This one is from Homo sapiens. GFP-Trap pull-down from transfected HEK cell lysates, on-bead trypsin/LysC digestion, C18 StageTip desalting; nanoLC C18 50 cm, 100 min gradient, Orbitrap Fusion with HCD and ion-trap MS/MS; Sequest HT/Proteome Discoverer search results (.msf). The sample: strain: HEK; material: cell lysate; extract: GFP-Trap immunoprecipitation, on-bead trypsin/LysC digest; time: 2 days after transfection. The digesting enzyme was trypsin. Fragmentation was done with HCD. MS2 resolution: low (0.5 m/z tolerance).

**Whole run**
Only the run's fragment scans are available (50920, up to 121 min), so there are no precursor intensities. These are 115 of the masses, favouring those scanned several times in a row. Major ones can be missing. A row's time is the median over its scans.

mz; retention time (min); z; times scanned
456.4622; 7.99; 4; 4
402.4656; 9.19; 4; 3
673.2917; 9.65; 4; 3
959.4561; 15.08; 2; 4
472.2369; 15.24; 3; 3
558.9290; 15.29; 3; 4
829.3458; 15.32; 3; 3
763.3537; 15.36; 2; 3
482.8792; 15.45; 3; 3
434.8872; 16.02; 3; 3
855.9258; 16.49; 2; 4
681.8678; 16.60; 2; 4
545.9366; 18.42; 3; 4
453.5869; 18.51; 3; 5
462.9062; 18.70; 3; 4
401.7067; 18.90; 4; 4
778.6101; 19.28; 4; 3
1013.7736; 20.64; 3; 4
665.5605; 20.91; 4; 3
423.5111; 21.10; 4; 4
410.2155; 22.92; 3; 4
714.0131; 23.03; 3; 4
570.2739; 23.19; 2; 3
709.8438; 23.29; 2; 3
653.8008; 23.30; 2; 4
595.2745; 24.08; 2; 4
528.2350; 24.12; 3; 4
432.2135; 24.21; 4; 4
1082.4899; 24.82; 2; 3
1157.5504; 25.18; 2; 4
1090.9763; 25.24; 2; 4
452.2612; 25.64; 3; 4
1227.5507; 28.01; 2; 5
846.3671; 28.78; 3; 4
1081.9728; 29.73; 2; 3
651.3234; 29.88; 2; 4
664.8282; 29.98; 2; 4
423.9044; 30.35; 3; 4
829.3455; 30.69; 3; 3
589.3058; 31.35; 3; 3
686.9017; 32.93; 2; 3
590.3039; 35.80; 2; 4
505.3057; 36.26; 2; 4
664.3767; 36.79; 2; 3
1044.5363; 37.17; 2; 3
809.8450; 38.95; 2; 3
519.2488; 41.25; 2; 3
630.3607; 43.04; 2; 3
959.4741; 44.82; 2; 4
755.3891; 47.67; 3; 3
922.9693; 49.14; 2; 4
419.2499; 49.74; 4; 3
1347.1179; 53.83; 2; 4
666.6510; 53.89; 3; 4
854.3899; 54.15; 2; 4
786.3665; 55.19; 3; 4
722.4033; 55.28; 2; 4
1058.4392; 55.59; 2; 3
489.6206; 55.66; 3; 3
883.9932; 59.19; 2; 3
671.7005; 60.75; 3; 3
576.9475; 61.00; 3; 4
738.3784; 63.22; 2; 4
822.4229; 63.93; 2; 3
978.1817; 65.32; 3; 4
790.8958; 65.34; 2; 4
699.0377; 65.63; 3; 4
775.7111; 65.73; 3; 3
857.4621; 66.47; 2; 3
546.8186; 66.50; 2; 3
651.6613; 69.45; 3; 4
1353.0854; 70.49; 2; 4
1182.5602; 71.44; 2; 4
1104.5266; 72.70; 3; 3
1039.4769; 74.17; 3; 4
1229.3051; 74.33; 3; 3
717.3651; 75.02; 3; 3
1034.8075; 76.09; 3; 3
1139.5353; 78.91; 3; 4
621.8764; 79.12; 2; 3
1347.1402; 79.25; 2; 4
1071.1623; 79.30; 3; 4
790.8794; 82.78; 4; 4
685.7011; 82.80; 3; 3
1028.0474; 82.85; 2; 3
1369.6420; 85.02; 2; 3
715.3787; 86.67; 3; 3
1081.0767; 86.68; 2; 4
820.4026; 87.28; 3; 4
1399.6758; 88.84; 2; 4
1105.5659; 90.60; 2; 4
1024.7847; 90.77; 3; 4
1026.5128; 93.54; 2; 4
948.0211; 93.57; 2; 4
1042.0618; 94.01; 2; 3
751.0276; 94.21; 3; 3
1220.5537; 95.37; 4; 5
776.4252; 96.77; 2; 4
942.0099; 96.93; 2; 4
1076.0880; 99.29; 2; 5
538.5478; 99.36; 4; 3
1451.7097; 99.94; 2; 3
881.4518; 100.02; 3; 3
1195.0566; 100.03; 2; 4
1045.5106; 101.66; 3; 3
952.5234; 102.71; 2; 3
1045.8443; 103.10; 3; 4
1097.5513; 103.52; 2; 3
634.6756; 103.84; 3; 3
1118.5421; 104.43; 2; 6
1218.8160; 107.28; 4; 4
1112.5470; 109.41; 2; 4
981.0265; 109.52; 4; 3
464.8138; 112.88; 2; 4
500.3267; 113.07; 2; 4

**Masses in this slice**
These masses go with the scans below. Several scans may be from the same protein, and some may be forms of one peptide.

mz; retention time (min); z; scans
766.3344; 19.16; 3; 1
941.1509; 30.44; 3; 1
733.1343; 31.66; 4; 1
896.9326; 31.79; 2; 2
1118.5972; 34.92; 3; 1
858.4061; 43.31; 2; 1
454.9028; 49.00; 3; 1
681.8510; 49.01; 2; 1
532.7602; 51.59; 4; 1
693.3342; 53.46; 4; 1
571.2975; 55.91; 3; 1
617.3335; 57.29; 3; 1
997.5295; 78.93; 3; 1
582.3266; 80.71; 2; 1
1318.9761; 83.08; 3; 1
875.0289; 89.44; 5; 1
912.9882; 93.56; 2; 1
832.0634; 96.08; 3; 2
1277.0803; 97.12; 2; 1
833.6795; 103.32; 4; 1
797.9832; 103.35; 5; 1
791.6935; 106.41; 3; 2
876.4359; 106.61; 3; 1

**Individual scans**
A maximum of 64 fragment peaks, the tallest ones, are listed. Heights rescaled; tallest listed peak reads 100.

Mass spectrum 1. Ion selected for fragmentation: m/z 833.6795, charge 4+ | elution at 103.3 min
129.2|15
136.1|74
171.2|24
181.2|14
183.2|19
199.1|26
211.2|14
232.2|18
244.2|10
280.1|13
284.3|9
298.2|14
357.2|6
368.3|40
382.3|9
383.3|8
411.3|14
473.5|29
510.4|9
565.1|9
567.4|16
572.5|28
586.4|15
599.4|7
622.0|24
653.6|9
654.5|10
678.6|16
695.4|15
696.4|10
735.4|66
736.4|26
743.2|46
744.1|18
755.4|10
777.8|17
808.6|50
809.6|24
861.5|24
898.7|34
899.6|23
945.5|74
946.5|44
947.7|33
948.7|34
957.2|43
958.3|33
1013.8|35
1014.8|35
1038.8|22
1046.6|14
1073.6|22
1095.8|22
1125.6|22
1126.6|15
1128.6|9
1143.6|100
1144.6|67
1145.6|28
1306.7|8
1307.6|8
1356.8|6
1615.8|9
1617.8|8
Assigned peaks:
  136.1 Imm-Y
  232.2 y(2)
  368.3 y(6)^2
  473.5 y(8)^2
  510.4 y(4)
  565.1 b(10)^2
  572.5 y(10)^2
  599.4 b(16)-18^3
  622.0 b(11)^2
  678.6 b(12)^2
  735.4 y(6)
  736.4 y(6) M+1
  743.2 b(13)^2
  808.6 b(14)^2
  861.5 b(7)
  898.7 b(16)-18^2
  945.5 y(8)
  946.5 y(8) M+1
  957.2 b(17)^2
  1013.8 b(18)^2
  1046.6 y(9)
  1125.6 y(10)-18
  1128.6 b(10)
  1143.6 y(10)
  1144.6 y(10) M+1
  1306.7 y(11)
  1307.6 y(11) M+1
  1615.8 b(14)
Matches:
- KFMFHGLPGLNIEMPTVLYPTPLPQYDGR: confident, 99%

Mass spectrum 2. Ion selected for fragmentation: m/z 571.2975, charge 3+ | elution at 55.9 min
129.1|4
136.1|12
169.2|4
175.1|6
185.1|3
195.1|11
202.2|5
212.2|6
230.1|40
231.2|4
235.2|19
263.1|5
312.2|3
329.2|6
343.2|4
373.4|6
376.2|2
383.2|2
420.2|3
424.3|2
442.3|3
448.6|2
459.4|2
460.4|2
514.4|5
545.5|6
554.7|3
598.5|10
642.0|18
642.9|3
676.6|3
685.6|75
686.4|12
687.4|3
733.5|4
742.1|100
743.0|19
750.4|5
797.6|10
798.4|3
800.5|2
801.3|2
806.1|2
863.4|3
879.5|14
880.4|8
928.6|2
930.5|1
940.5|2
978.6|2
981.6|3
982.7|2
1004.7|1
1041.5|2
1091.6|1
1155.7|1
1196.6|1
Assigned peaks: none
Matches: no peptide assigned

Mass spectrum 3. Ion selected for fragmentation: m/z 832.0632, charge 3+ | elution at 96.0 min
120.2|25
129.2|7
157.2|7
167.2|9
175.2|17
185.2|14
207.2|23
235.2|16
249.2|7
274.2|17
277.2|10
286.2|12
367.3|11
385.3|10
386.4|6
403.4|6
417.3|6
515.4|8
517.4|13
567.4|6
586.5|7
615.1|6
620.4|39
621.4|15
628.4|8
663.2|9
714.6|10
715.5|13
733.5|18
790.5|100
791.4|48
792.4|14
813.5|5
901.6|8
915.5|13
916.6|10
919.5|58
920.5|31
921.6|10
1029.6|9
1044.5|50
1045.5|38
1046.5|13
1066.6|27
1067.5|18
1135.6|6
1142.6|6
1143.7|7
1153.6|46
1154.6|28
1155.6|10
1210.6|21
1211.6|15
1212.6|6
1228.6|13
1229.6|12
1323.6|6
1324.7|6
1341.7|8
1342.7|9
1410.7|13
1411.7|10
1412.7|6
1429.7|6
Assigned peaks:
  120.2 Imm-F
  157.2 y(1)-18
  175.2 y(1)
  274.2 y(2)
  286.2 b(3)
  367.3 y(6)^2
  403.4 y(3)
  417.3 b(4)
  517.4 y(4)
  615.1 b(11)^2
  620.4 y(5)
  621.4 y(5) M+1
  733.5 y(6)
  790.5 y(7) or y(14)^2
  901.6 y(8)-18
  915.5 b(8)
  919.5 y(8)
  920.5 y(8) M+1
  1044.5 b(9)
  1045.5 b(9) M+1
  1066.6 y(9)
  1067.5 y(9) M+1
  1135.6 y(10)-18
  1153.6 y(10)
  1154.6 y(10) M+1
  1228.6 b(11)
  1229.6 b(11) M+1
  1323.6 b(12)-18
  1341.7 b(12)
  1410.7 b(13)-18
  1411.7 b(13)-18 M+1
Matches:
- GDIMITHFEPSISFEGLCNEVR: probable, 90%

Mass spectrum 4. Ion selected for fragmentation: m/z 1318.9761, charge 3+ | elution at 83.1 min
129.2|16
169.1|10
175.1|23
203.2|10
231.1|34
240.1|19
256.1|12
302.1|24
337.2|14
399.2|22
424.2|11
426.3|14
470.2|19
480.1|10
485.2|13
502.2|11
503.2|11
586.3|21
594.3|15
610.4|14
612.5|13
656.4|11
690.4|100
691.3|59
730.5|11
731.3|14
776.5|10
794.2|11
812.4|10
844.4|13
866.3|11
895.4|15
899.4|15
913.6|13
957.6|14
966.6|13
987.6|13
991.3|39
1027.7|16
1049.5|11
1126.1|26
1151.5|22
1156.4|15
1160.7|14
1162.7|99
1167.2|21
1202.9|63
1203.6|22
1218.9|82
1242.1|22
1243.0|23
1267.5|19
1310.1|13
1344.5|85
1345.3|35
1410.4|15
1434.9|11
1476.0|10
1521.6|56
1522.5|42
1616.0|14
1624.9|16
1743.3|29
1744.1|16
Assigned peaks: none
Matches: no confident match

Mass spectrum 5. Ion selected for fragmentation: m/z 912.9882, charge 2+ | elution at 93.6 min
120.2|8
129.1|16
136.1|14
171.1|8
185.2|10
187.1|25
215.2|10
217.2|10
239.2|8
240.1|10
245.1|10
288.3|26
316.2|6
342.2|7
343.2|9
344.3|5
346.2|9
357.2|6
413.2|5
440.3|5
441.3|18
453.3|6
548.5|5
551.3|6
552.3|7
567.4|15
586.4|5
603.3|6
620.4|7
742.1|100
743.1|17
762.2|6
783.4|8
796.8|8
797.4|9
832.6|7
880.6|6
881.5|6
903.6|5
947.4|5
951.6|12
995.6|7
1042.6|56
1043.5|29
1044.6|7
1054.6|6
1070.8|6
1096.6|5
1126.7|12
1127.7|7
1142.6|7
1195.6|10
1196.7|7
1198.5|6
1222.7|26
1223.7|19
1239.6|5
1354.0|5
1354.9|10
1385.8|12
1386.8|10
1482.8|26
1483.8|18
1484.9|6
Assigned peaks:
  120.2 Imm-F
  187.1 a(2)
  215.2 b(2)
  288.3 y(2)
  343.2 b(3)
  440.3 b(4)
  742.1 y(14)^2
  783.4 b(7)
  880.6 b(8)
  1042.6 y(10)
  1043.5 y(10) M+1
  1385.8 y(13)
  1386.8 y(13) M+1
  1482.8 y(14)
  1483.8 y(14) M+1
Matches:
- TIQPPFVPTLCGPADLR: probable, 90%

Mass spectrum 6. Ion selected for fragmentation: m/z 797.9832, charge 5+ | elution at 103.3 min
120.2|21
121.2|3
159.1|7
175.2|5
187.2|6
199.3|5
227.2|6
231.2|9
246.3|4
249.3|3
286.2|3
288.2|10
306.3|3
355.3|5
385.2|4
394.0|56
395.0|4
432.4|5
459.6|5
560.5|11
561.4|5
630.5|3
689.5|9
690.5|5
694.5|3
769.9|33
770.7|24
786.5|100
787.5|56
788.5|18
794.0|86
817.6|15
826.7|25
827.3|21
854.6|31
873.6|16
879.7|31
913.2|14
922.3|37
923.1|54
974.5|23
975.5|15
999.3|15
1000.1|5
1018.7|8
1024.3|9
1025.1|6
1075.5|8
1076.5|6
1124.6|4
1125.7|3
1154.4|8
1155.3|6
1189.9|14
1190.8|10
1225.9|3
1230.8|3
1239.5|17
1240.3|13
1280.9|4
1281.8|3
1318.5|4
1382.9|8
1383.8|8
Assigned peaks:
  120.2 Imm-F
  159.1 Imm-W
  175.2 y(1)
  246.3 y(2)
  286.2 b(2)
  355.3 a(3)
  394.0 y(6)^2
  432.4 y(3)
  459.6 y(7)^2
  560.5 y(4)
  561.4 y(4) M+1
  689.5 y(5)
  690.5 y(5) M+1
  694.5 b(6)-18
  786.5 y(6)
  787.5 y(6) M+1
  826.7 b(22)^3
  922.3 b(25)^3 or b(8)
  974.5 y(8)
  975.5 y(8) M+1
  1075.5 y(9)
  1076.5 y(9) M+1
  1124.6 b(10)
  1154.4 b(20)^2
  1189.9 b(21)^2
  1239.5 b(22)^2
  1318.5 b(24)^2
  1382.9 b(25)^2
  1383.8 b(12)-17
Matches:
- ERPEISLPSDFEHTIHVGFDAVTGEFTGMPEQWAR: confident, 99%

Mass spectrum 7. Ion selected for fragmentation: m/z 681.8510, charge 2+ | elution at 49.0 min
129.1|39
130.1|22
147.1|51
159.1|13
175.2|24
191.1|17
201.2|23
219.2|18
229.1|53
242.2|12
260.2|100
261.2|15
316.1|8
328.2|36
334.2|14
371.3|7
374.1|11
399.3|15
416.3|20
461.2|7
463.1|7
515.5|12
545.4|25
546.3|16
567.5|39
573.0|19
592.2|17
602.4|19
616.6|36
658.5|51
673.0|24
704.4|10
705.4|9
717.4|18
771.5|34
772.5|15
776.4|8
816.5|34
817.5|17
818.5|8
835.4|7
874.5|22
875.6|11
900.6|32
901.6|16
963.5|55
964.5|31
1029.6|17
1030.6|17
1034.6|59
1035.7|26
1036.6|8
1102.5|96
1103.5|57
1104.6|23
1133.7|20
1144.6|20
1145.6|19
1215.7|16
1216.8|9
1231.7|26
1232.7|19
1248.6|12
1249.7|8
Assigned peaks:
  175.2 y(1)
  191.1 a(2)
  201.2 b(2)-18
  219.2 b(2)
  316.1 b(3)-18
  334.2 b(3)
  399.3 y(3)-17
  416.3 y(3)
  463.1 b(4)
  515.5 y(8)^2
  545.4 y(4)
  573.0 y(9)^2
  592.2 b(5)
  616.6 y(10)^2
  658.5 y(5)
  673.0 precursor-18^2
  771.5 y(6)
  772.5 y(6) M+1
  900.6 y(7)
  901.6 y(7) M+1
  1029.6 y(8)
  1144.6 y(9)
  1231.7 y(10)
  1232.7 y(10) M+1
Matches:
- MSDEEILEKLR: confident, 99%

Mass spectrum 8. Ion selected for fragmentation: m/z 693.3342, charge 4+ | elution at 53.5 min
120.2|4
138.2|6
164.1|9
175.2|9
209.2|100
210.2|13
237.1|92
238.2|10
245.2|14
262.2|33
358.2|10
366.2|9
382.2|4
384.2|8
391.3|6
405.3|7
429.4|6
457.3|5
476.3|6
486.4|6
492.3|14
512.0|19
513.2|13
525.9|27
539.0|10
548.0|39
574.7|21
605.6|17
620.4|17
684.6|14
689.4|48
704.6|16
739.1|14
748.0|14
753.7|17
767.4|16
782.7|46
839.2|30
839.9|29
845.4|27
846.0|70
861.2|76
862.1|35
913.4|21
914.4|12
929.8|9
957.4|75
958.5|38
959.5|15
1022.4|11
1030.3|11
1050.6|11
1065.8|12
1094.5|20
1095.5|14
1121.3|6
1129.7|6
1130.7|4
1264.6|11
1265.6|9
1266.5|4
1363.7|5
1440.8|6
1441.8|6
Assigned peaks:
  120.2 Imm-F
  175.2 y(1)
  209.2 a(2)
  237.1 b(2)
  245.2 y(2)-17
  262.2 y(2)
  366.2 b(3)-18
  384.2 b(3)
  391.3 y(3)
  457.3 b(8)^2
  492.3 y(4)
  513.2 b(4)
  525.9 b(9)^2
  548.0 y(9)^2
  574.7 y(15)^3 or b(10)^2
  605.6 b(16)^3
  620.4 y(5)
  704.6 b(12)^2
  739.1 y(13)^2
  753.7 y(20)^3 or b(13)^2
  767.4 y(6)
  782.7 b(14)^2
  839.2 b(15)^2
  845.4 y(22)^3
  861.2 y(15)^2
  913.4 b(8)
  914.4 b(8) M+1
  929.8 y(16)^2
  957.4 y(8)
  958.5 y(8) M+1
  1030.3 y(18)^2
  1050.6 b(9)
  1065.8 y(19)^2
  1094.5 y(9)
  1095.5 y(9) M+1
  1129.7 y(20)^2
  1264.6 y(11)
  1265.6 y(11) M+1
  1363.7 y(12)
Matches:
- HVFEQASNHPFLVGLHSCFQTESR: probable, 90%

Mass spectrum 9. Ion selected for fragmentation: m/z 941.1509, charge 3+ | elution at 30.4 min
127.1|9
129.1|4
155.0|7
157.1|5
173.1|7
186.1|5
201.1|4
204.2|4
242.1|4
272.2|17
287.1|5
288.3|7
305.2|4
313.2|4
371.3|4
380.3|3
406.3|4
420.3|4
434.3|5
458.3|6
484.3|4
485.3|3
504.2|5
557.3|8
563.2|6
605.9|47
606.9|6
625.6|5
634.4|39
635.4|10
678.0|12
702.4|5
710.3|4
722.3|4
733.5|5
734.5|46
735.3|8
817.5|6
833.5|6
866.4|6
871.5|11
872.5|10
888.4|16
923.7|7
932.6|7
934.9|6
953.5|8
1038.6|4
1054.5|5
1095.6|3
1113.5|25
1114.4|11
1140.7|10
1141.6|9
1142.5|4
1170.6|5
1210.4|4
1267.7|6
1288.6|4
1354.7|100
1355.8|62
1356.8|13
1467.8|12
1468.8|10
Assigned peaks: none
Matches: unassigned

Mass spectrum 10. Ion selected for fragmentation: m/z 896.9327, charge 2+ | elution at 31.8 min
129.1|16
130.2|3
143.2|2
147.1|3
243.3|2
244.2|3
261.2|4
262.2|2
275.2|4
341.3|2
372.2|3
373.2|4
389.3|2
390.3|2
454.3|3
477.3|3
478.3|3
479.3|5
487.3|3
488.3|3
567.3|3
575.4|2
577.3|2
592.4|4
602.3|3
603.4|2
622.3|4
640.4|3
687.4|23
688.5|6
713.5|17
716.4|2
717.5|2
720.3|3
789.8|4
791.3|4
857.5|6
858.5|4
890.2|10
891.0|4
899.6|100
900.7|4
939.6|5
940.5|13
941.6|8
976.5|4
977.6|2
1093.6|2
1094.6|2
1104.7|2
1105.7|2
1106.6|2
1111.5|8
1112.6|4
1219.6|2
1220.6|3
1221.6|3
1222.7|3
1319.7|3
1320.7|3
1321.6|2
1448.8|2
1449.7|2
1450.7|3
Assigned peaks:
  129.1 y(1)-18
  147.1 y(1)
  244.2 y(2)
  487.3 y(4)
  687.4 y(6)
  688.5 y(6) M+1
  1106.6 b(10)
  1220.6 y(11)
  1221.6 y(11) M+1
Matches:
- LCRSILSSMDAENEPK: probable, 85%
- other: unlikely, 15%

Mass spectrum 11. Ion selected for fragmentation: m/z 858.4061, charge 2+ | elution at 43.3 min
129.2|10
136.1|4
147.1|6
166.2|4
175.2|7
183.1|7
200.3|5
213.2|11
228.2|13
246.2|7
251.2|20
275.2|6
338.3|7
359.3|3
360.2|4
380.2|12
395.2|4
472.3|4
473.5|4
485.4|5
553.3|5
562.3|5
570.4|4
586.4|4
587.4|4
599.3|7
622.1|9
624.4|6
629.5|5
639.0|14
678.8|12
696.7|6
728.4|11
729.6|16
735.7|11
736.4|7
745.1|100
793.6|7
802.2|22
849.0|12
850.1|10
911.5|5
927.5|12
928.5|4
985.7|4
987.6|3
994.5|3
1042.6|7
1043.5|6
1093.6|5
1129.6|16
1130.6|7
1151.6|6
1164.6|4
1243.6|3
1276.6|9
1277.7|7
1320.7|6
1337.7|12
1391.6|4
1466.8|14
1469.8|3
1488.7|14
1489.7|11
Assigned peaks:
  136.1 Imm-Y
  175.2 y(1)
  200.3 a(2)
  228.2 b(2)
  338.3 y(2)
  485.4 y(3)
  570.4 b(5)-17
  587.4 b(5)
  599.3 y(4)
  639.0 y(10)^2
  728.4 y(5)
  745.1 y(12)^2
  802.2 y(13)^2
  927.5 y(7)
  928.5 y(7) M+1
  1042.6 y(8)
  1043.5 y(8) M+1
  1129.6 y(9)
  1130.6 y(9) M+1
  1276.6 y(10)
  1277.7 y(10) M+1
  1391.6 y(11)
  1488.7 y(12)
  1489.7 y(12) M+1
Matches:
- LNPDFSDAKENFYR: confident, 99%

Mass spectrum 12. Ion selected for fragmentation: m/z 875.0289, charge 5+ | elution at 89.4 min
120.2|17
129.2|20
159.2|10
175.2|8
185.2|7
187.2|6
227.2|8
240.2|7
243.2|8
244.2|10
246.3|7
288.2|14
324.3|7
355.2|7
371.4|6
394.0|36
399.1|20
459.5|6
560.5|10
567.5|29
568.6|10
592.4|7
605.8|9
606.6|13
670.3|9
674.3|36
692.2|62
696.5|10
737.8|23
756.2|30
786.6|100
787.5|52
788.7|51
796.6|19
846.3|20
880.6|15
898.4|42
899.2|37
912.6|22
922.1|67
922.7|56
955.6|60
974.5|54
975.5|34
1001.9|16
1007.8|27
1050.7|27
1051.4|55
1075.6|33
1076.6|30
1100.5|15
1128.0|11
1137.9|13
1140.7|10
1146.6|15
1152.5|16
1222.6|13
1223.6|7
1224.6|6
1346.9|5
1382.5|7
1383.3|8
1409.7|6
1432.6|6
Against scan 6, the neutral mass is about 385.23 Da heavier. The peaks in common include scan 6's y(1), y(2), y(4), y(6), y(6)^2, y(7)^2, y(8) and y(9). Shifted by that mass, divided by the ion's charge: scan 6's b(20)^2 to 1346.9 (b(23)^2 here), b(21)^2 to 1382.5 (b(24)^2 here).
Assigned peaks:
  120.2 Imm-F
  159.2 Imm-W
  175.2 y(1)
  240.2 b(2)-18
  246.3 y(2)
  394.0 y(6)^2
  459.5 y(7)^2
  560.5 y(4)
  605.8 b(10)^2
  786.6 y(6)
  787.5 y(6) M+1
  880.6 b(7)-17
  898.4 b(23)^3 or y(16)^2
  922.1 b(24)^3
  974.5 y(8)
  975.5 y(8) M+1
  1007.8 b(27)^3
  1050.7 b(28)^3
  1075.6 y(9)
  1137.9 b(19)^2
  1152.5 b(31)^3
  1222.6 y(10)
  1223.6 y(10) M+1
  1346.9 b(23)^2
  1382.5 b(24)^2
Matches:
- KEKERPEISLPSDFEHTIHVGFDAVTGEFTGMPEQWAR: probable, 90%

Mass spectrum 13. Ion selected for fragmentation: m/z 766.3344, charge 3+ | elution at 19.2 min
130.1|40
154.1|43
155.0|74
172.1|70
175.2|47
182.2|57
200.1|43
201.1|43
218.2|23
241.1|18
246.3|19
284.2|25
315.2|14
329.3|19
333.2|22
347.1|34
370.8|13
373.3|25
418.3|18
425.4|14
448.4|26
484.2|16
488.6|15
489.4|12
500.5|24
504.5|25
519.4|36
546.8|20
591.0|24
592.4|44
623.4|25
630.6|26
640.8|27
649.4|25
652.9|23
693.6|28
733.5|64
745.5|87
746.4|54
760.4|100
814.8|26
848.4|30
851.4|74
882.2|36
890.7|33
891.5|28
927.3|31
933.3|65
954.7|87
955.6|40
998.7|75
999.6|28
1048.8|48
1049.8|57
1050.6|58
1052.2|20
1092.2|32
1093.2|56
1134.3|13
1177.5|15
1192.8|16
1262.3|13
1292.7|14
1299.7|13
Assigned peaks:
  200.1 y(2)-18
  218.2 y(2)
  284.2 b(3)-18
  329.3 y(3)-18
  347.1 y(3)
  373.3 y(7)^2
  418.3 y(4)
  519.4 y(5)
  745.5 y(7)
  746.4 y(7) M+1
  760.4 precursor-18^3
  848.4 y(8)
  890.7 y(17)^2
  998.7 y(19)^2
  1048.8 y(20)^2
  1177.5 y(11)
  1292.7 y(12)
Matches:
- LSTSQDAACKDAEECPETAEAK: probable, 90%

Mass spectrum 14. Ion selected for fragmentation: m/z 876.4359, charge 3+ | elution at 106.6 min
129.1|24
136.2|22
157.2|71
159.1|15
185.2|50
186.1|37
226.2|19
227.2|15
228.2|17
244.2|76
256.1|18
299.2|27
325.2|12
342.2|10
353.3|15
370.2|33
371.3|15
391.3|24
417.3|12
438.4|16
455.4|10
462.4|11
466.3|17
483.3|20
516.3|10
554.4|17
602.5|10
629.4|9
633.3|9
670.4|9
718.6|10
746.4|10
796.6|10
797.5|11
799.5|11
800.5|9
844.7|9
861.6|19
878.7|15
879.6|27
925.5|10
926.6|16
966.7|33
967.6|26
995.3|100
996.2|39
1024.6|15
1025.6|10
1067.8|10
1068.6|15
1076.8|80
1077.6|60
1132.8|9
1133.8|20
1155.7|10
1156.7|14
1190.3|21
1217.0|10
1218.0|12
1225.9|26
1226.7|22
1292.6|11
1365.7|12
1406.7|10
Assigned peaks: none
Matches: no peptide assigned

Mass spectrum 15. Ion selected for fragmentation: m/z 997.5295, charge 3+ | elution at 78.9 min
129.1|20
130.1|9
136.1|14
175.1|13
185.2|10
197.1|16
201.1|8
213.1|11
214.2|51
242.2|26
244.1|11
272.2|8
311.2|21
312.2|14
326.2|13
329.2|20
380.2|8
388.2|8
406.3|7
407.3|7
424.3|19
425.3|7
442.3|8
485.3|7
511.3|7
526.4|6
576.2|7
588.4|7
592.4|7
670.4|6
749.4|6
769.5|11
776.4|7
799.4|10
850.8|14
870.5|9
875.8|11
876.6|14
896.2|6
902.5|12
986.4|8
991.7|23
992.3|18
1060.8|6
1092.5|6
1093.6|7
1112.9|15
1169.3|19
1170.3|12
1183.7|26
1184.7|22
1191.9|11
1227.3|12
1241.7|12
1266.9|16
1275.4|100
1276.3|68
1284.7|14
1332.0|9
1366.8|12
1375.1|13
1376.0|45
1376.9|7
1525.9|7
Assigned peaks:
  129.1 y(1)-18
  214.2 a(2)
  242.2 b(2)
  311.2 b(3)-18
  329.2 b(3)
  388.2 y(3)
  424.3 b(4)-18
  511.3 a(5)
  588.4 y(5)
  592.4 y(11)^2
  670.4 y(18)^3
  749.4 b(7)-18
  850.8 y(23)^3
  875.8 y(16)^2
  902.5 y(8)
  991.7 precursor-18^3
  1093.6 b(10)-18
  1112.9 y(20)^2
  1169.3 y(21)^2
  1183.7 y(11)
  1184.7 y(11) M+1
  1275.4 y(23)^2
  1284.7 y(12)
  1332.0 y(24)^2
  1375.1 y(25)^2
  1525.9 y(14)
Matches:
- QISLPDLSQEEPQLKTPALANEEALQK: confident, 99%

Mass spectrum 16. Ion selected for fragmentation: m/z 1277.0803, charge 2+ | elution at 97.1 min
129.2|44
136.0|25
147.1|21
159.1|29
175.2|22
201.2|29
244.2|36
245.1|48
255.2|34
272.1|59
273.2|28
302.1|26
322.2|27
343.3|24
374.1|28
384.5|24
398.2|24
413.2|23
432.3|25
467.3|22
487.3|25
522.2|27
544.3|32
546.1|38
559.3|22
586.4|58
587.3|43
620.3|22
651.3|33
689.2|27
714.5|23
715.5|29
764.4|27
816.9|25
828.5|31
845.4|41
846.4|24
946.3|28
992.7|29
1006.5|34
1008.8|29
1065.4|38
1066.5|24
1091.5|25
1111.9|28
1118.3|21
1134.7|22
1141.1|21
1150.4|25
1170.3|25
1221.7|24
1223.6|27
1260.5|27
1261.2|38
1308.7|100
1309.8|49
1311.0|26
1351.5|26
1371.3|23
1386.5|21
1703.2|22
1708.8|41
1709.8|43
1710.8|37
Assigned peaks:
  175.2 y(1)
  272.1 a(2)
  322.2 y(2)
  398.2 b(3)-17
  522.2 y(4)
  544.3 b(4)
  651.3 y(5)
  764.4 y(6)
  845.4 b(7)
  846.4 b(7) M+1
  1006.5 y(8)
  1134.7 y(9)
  1221.7 y(10)
  1308.7 y(11)
  1309.8 y(11) M+1
  1708.8 y(15)
  1709.8 y(15) M+1
Matches:
- WIDEEGDPCTVSSQLELEEAFR: probable, 90%

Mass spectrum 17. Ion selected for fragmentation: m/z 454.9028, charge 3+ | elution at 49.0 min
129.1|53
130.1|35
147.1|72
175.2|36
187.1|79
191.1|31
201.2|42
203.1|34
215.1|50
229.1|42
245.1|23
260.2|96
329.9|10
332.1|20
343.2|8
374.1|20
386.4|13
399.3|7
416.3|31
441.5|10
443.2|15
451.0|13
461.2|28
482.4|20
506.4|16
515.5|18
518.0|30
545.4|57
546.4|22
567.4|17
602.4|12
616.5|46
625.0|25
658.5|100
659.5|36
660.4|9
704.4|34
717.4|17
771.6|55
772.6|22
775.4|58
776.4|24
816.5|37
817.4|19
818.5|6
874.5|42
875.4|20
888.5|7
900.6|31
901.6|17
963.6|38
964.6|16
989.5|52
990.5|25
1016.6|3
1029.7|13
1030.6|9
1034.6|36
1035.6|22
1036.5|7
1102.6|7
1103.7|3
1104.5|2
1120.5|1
The same neutral mass as scan 7, at another charge and at about the same time. Shared peaks include scan 7's y(3), y(4), y(5), y(6), y(7), y(8), y(8)^2 and y(10)^2.
Assigned peaks:
  175.2 y(1)
  191.1 a(2)
  329.9 y(5)^2
  386.4 y(6)^2
  399.3 y(3)-17
  416.3 y(3)
  451.0 y(7)^2
  506.4 y(8)-18^2
  515.5 y(8)^2
  545.4 y(4)
  546.4 y(4) M+1
  616.5 y(10)^2
  658.5 y(5)
  659.5 y(5) M+1
  771.6 y(6)
  772.6 y(6) M+1
  900.6 y(7)
  901.6 y(7) M+1
  1029.7 y(8)
  1030.6 y(8) M+1
Matches:
- MSDEEILEKLR: confident, 99%

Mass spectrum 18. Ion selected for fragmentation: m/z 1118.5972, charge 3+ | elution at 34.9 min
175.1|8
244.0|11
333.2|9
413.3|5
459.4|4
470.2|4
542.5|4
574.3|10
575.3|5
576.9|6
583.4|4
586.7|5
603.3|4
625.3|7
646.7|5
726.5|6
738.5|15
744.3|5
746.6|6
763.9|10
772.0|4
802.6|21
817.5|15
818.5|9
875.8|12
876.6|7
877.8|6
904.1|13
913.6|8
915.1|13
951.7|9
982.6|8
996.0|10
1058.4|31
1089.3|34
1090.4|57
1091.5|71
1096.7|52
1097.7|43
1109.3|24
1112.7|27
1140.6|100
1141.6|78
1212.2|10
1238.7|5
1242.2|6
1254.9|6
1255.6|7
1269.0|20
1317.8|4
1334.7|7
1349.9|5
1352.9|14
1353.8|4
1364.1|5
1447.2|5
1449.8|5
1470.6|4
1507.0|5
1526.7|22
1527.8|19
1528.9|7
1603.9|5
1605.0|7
Assigned peaks:
  244.0 y(2)
  459.4 y(4)
  576.9 b(10)^2
  738.5 b(13)^2
  802.6 b(14)^2
  817.5 y(8)
  818.5 y(8) M+1
  875.8 y(17)^2
  913.6 y(9)-17
  996.0 y(19)^2
  1058.4 b(19)^2
  1212.2 b(22)^2
  1238.7 y(12)
  1269.0 b(23)^2
  1352.9 y(13)
  1353.8 y(13) M+1
  1449.8 y(14)-18
Matches:
- GPLRQTFTHNPLLQPGKDNPPNIPSSSSKPK as its M+1 isotope: probable, 90%

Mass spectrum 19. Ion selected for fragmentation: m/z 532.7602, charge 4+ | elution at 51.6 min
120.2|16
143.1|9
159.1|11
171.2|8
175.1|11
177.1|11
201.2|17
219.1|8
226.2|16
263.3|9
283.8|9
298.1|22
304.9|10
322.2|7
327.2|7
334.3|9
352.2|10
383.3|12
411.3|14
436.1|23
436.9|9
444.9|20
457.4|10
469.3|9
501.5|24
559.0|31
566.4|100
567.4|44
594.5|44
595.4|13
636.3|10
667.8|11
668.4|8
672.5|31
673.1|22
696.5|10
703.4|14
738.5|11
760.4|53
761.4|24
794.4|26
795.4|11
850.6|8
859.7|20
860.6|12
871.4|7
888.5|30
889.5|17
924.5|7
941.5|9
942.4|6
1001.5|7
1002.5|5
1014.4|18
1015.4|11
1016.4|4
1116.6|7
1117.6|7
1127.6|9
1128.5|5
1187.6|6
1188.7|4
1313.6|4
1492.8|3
Assigned peaks:
  120.2 Imm-F
  143.1 a(2)
  171.2 b(2)
  175.1 y(1)
  283.8 y(4)^2
  322.2 y(2)
  352.2 y(5)^2
  411.3 b(4)
  444.9 y(7)^2
  469.3 y(3)
  501.5 y(8)^2
  559.0 y(9)^2
  566.4 y(4)
  567.4 y(4) M+1
  594.5 y(10)^2
  636.3 b(6)
  667.8 y(11)^2
  672.5 y(18)^3
  696.5 y(12)^2
  703.4 y(5)
  760.4 y(6)
  761.4 y(6) M+1
  794.4 b(8)
  795.4 b(8) M+1
  850.6 y(15)-18^2
  859.7 y(15)^2
  871.4 y(7)-17
  888.5 y(7)
  889.5 y(7) M+1
  924.5 b(9)-17
  941.5 b(9)
  942.4 b(9) M+1
  1001.5 y(8)
  1002.5 y(8) M+1
  1116.6 y(9)
  1127.6 b(11)
  1128.5 b(11) M+1
  1187.6 y(10)
  1188.7 y(10) M+1
  1492.8 y(13)
Matches:
- LGCHPQTGFADIQGHPFFR: probable, 90%

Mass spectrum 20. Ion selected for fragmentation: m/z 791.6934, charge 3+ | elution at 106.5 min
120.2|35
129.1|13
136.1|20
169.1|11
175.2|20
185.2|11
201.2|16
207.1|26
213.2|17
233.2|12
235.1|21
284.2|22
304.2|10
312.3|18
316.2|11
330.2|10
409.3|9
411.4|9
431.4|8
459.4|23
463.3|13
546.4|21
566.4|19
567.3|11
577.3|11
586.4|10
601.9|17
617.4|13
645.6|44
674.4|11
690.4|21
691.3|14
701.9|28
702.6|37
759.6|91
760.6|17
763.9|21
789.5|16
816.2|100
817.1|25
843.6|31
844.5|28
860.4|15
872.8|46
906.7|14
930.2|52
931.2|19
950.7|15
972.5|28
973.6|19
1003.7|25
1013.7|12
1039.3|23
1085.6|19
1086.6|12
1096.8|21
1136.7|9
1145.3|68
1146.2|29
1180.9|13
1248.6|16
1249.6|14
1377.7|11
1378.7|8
Assigned peaks:
  120.2 Imm-F
  136.1 Imm-Y
  175.2 y(1)
  207.1 a(2)
  235.1 b(2)
  312.3 y(2)
  330.2 b(3)-18
  411.4 y(3)
  463.3 b(4)
  843.6 y(7)
  906.7 y(15)^2
  972.5 y(8)
  973.6 y(8) M+1
  1013.7 y(17)^2
  1085.6 y(9)
  1086.6 y(9) M+1
  1248.6 y(10)
  1249.6 y(10) M+1
  1377.7 y(11)
  1378.7 y(11) M+1
Matches:
- FSLDVCEAMEYLEGNNFVHR: probable, 90%

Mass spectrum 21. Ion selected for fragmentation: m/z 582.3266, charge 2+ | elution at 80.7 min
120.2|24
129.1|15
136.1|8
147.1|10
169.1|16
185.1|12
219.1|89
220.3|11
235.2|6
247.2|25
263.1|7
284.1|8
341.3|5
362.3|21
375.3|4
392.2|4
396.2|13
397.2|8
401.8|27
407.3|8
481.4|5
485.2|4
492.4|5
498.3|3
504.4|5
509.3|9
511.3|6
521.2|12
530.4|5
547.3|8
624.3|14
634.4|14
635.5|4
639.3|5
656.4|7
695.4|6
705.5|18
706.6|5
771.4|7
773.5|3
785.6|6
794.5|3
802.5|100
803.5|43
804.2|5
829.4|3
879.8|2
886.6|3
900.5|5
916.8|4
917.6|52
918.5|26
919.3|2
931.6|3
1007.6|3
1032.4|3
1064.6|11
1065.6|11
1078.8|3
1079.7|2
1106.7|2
Assigned peaks:
  120.2 Imm-F
  129.1 y(1)-18
  147.1 y(1)
  219.1 a(2)
  247.2 b(2)
  362.3 b(3)
  401.8 y(7)^2
  407.3 y(3)
  521.2 y(4)
  530.4 b(5)
  634.4 y(5)
  635.5 y(5) M+1
  705.5 y(6)
  706.6 y(6) M+1
  785.6 y(7)-17
  802.5 y(7)
  803.5 y(7) M+1
  900.5 y(8)-17
  917.6 y(8)
  918.5 y(8) M+1
  1064.6 y(9)
Matches:
- VFDPALNLFK: confident, 99%

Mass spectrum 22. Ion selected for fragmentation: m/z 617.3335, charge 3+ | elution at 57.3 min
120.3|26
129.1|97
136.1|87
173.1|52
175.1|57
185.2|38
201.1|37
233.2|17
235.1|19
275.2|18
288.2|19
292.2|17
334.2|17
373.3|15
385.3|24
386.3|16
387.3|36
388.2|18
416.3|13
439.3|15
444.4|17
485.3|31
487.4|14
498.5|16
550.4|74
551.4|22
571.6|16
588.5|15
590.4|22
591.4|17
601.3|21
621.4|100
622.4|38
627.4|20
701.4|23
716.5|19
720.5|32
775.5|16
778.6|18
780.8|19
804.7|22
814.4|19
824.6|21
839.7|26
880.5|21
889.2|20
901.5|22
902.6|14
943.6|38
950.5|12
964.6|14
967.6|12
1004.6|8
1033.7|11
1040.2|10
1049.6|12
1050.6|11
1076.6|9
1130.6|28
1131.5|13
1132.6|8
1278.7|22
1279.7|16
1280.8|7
Assigned peaks:
  136.1 Imm-Y
  173.1 b(2)
  175.1 y(1)
  288.2 y(2)
  387.3 y(3)
  444.4 b(5)
  550.4 y(4)
  551.4 y(4) M+1
  621.4 y(5)
  622.4 y(5) M+1
  720.5 y(6)
  839.7 y(16)^2
  880.5 y(8)
  950.5 y(9)-17
  967.6 y(9)
  1130.6 b(12)
  1131.5 b(12) M+1
  1278.7 y(12)
  1279.7 y(12) M+1
Matches:
- ATTGLKPVDSGCVAYVLR: probable, 90%

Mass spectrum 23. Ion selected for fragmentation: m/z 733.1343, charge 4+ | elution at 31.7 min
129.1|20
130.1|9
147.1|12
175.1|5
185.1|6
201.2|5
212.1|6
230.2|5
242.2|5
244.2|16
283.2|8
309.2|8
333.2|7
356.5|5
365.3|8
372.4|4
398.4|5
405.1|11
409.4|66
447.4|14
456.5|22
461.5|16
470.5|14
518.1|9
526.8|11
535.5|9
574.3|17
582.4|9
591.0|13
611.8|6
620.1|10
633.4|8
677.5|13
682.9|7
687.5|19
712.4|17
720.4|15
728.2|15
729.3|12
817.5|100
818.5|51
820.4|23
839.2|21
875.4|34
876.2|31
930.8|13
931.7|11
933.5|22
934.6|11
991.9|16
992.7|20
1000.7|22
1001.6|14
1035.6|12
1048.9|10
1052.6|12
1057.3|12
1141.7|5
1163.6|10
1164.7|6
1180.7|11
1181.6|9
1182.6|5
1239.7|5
Assigned peaks:
  129.1 y(1)-18
  147.1 y(1)
  212.1 b(2)-18
  244.2 y(2)
  365.3 b(6)^2
  372.4 y(3)
  409.4 y(8)^2
  470.5 b(8)^2
  591.0 b(10)^2
  620.1 y(12)^2
  633.4 y(6)
  712.4 b(6)-17
  720.4 y(7)
  817.5 y(8)
  818.5 y(8) M+1
  875.4 y(17)^2
  1000.7 b(18)^2
  1035.6 b(9)-17
  1052.6 b(9) or y(20)^2
  1057.3 b(19)^2
  1141.7 y(11)
  1163.6 b(10)-17
  1164.7 b(10)-17 M+1
  1180.7 b(10)
  1181.6 b(10) M+1
Matches:
- QTFTHNPLLQPGKDNPPNIPSSSSKPK: confident, 99%

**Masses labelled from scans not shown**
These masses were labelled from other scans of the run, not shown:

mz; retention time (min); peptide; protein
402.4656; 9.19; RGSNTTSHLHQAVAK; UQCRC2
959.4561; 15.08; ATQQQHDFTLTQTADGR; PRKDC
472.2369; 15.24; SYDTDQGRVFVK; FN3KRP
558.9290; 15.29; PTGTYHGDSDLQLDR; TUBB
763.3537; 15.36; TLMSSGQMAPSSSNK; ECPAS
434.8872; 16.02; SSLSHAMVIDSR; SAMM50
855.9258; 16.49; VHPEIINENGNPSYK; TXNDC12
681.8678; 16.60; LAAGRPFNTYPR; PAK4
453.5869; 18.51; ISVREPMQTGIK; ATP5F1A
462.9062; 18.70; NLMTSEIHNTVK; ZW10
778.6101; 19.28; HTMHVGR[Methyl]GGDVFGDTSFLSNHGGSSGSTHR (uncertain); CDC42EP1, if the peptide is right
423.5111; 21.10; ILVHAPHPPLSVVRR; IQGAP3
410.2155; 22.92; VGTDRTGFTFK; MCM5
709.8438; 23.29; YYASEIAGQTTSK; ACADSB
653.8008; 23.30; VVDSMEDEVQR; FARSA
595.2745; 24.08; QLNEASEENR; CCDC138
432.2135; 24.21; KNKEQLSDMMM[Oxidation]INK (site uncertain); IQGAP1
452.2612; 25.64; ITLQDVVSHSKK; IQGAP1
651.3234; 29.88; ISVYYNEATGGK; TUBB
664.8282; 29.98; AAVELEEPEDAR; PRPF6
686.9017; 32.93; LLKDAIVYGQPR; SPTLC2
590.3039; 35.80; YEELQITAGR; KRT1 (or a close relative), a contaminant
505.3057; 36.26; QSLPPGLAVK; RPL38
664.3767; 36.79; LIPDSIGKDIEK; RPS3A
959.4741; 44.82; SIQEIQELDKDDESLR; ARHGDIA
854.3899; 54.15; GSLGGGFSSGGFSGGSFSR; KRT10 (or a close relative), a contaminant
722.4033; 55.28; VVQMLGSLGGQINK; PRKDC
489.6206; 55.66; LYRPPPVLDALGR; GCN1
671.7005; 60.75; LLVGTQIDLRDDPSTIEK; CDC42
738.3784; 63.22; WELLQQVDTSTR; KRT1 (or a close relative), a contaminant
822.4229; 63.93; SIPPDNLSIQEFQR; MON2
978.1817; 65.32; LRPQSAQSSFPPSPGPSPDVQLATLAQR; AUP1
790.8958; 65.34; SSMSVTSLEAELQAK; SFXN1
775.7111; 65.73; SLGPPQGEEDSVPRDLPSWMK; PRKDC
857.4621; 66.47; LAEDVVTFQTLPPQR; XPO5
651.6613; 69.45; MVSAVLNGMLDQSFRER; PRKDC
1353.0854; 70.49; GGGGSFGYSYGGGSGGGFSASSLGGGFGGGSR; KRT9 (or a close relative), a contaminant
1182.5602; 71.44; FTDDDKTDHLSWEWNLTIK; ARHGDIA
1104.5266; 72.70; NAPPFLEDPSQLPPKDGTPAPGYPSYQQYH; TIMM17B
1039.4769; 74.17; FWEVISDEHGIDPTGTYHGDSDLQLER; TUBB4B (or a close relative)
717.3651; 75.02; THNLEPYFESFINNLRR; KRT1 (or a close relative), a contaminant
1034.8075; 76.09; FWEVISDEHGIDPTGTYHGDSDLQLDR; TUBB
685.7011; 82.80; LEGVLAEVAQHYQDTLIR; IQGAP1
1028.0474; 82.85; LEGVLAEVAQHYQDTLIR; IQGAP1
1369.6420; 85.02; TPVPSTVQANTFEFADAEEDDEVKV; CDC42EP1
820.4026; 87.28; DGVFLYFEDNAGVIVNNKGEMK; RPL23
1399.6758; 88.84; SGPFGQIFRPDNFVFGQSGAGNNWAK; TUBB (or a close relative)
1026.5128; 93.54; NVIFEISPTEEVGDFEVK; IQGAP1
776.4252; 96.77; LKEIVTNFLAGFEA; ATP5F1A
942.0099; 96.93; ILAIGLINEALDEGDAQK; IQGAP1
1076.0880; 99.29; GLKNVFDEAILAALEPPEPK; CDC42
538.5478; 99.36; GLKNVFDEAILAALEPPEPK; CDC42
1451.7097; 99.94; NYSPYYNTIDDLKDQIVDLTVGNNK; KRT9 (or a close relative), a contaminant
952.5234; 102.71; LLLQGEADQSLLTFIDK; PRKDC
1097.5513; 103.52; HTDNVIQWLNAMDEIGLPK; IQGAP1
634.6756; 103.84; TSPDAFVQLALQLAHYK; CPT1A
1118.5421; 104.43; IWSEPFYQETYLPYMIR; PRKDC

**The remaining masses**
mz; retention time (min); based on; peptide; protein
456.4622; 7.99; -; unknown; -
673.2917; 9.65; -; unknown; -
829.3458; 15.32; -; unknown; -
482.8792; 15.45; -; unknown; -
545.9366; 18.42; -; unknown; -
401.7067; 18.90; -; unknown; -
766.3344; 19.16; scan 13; LSTSQDAACKDAEECPETAEAK; PPP6R3
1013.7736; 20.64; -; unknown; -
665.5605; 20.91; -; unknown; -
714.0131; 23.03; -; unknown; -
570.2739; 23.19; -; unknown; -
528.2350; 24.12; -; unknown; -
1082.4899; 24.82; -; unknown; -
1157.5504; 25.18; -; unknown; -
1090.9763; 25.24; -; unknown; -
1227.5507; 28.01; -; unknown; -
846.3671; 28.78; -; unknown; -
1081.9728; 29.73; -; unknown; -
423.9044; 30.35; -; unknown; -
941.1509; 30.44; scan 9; unknown; -
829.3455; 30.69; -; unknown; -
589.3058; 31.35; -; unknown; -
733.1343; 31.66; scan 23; QTFTHNPLLQPGKDNPPNIPSSSSKPK; OXA1L
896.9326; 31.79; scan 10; LCRSILSSMDAENEPK; UBE3B
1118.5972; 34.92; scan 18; GPLRQTFTHNPLLQPGKDNPPNIPSSSSKPK as its M+1 isotope; OXA1L
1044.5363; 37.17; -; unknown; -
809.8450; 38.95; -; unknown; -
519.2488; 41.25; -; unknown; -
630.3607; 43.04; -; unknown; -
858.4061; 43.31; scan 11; LNPDFSDAKENFYR; PRMT9
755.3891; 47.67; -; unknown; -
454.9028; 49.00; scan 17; MSDEEILEKLR; PAK1
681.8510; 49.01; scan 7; MSDEEILEKLR; PAK1
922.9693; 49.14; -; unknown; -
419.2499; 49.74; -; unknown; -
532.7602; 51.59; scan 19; LGCHPQTGFADIQGHPFFR; PRKCI
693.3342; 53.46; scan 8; HVFEQASNHPFLVGLHSCFQTESR; PRKCI
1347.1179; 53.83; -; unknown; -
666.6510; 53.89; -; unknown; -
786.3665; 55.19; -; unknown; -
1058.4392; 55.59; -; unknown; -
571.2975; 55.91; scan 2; unknown; -
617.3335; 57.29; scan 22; ATTGLKPVDSGCVAYVLR; ATP13A1
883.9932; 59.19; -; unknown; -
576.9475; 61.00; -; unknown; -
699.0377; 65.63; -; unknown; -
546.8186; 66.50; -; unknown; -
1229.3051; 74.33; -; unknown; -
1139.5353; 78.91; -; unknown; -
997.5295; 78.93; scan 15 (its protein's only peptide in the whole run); QISLPDLSQEEPQLKTPALANEEALQK; MTFR1 (rests on one peptide)
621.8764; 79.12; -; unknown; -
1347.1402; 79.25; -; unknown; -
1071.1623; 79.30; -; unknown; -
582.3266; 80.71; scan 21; VFDPALNLFK; UBE3B
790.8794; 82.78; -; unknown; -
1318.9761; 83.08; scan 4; unknown; -
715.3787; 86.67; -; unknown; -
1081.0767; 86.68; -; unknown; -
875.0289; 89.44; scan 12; KEKERPEISLPSDFEHTIHVGFDAVTGEFTGMPEQWAR; PAK1
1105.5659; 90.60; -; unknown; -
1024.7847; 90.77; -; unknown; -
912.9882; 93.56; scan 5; TIQPPFVPTLCGPADLR; PKN3
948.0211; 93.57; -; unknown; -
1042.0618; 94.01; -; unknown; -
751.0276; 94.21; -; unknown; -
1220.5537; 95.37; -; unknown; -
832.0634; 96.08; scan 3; GDIMITHFEPSISFEGLCNEVR; PRKCI
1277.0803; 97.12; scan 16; WIDEEGDPCTVSSQLELEEAFR; PRKCI
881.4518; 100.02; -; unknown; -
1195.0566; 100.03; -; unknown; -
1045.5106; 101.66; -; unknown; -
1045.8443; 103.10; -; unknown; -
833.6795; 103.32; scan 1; KFMFHGLPGLNIEMPTVLYPTPLPQYDGR; HEATR6
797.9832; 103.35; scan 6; ERPEISLPSDFEHTIHVGFDAVTGEFTGMPEQWAR; PAK1
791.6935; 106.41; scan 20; FSLDVCEAMEYLEGNNFVHR; CSK
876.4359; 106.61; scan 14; unknown; -
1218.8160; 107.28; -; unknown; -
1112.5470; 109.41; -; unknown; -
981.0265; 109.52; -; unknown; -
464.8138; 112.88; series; probably a PEG-type polymer or detergent, in a series with steps of C2H4O; -
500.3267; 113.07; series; probably a PEG-type polymer or detergent, in a series with steps of C2H4O; -

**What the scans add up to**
- Scans 3, 8, 16 and 19: 4 peptides of Protein kinase C iota type (PRKCI, P41743). These scans cover residues 34-55, 70-91, 304-327 and 505-523 of its 596 residues.
- Scans 6, 7, 12 and 17: 3 peptides of Serine/threonine-protein kinase PAK 1 (PAK1, Q13153). These scans cover residues 68-105 and 248-258 of its 545 residues.
- Scans 10 and 21: 2 peptides of Ubiquitin-protein ligase E3B (UBE3B, Q7Z3V4). These scans cover residues 99-114 and 742-751 of its 1068 residues.
- Scans 18 and 23: 2 peptides of Mitochondrial inner membrane protein OXA1L (OXA1L, Q15070). These scans cover residues 395-425 of its 435 residues.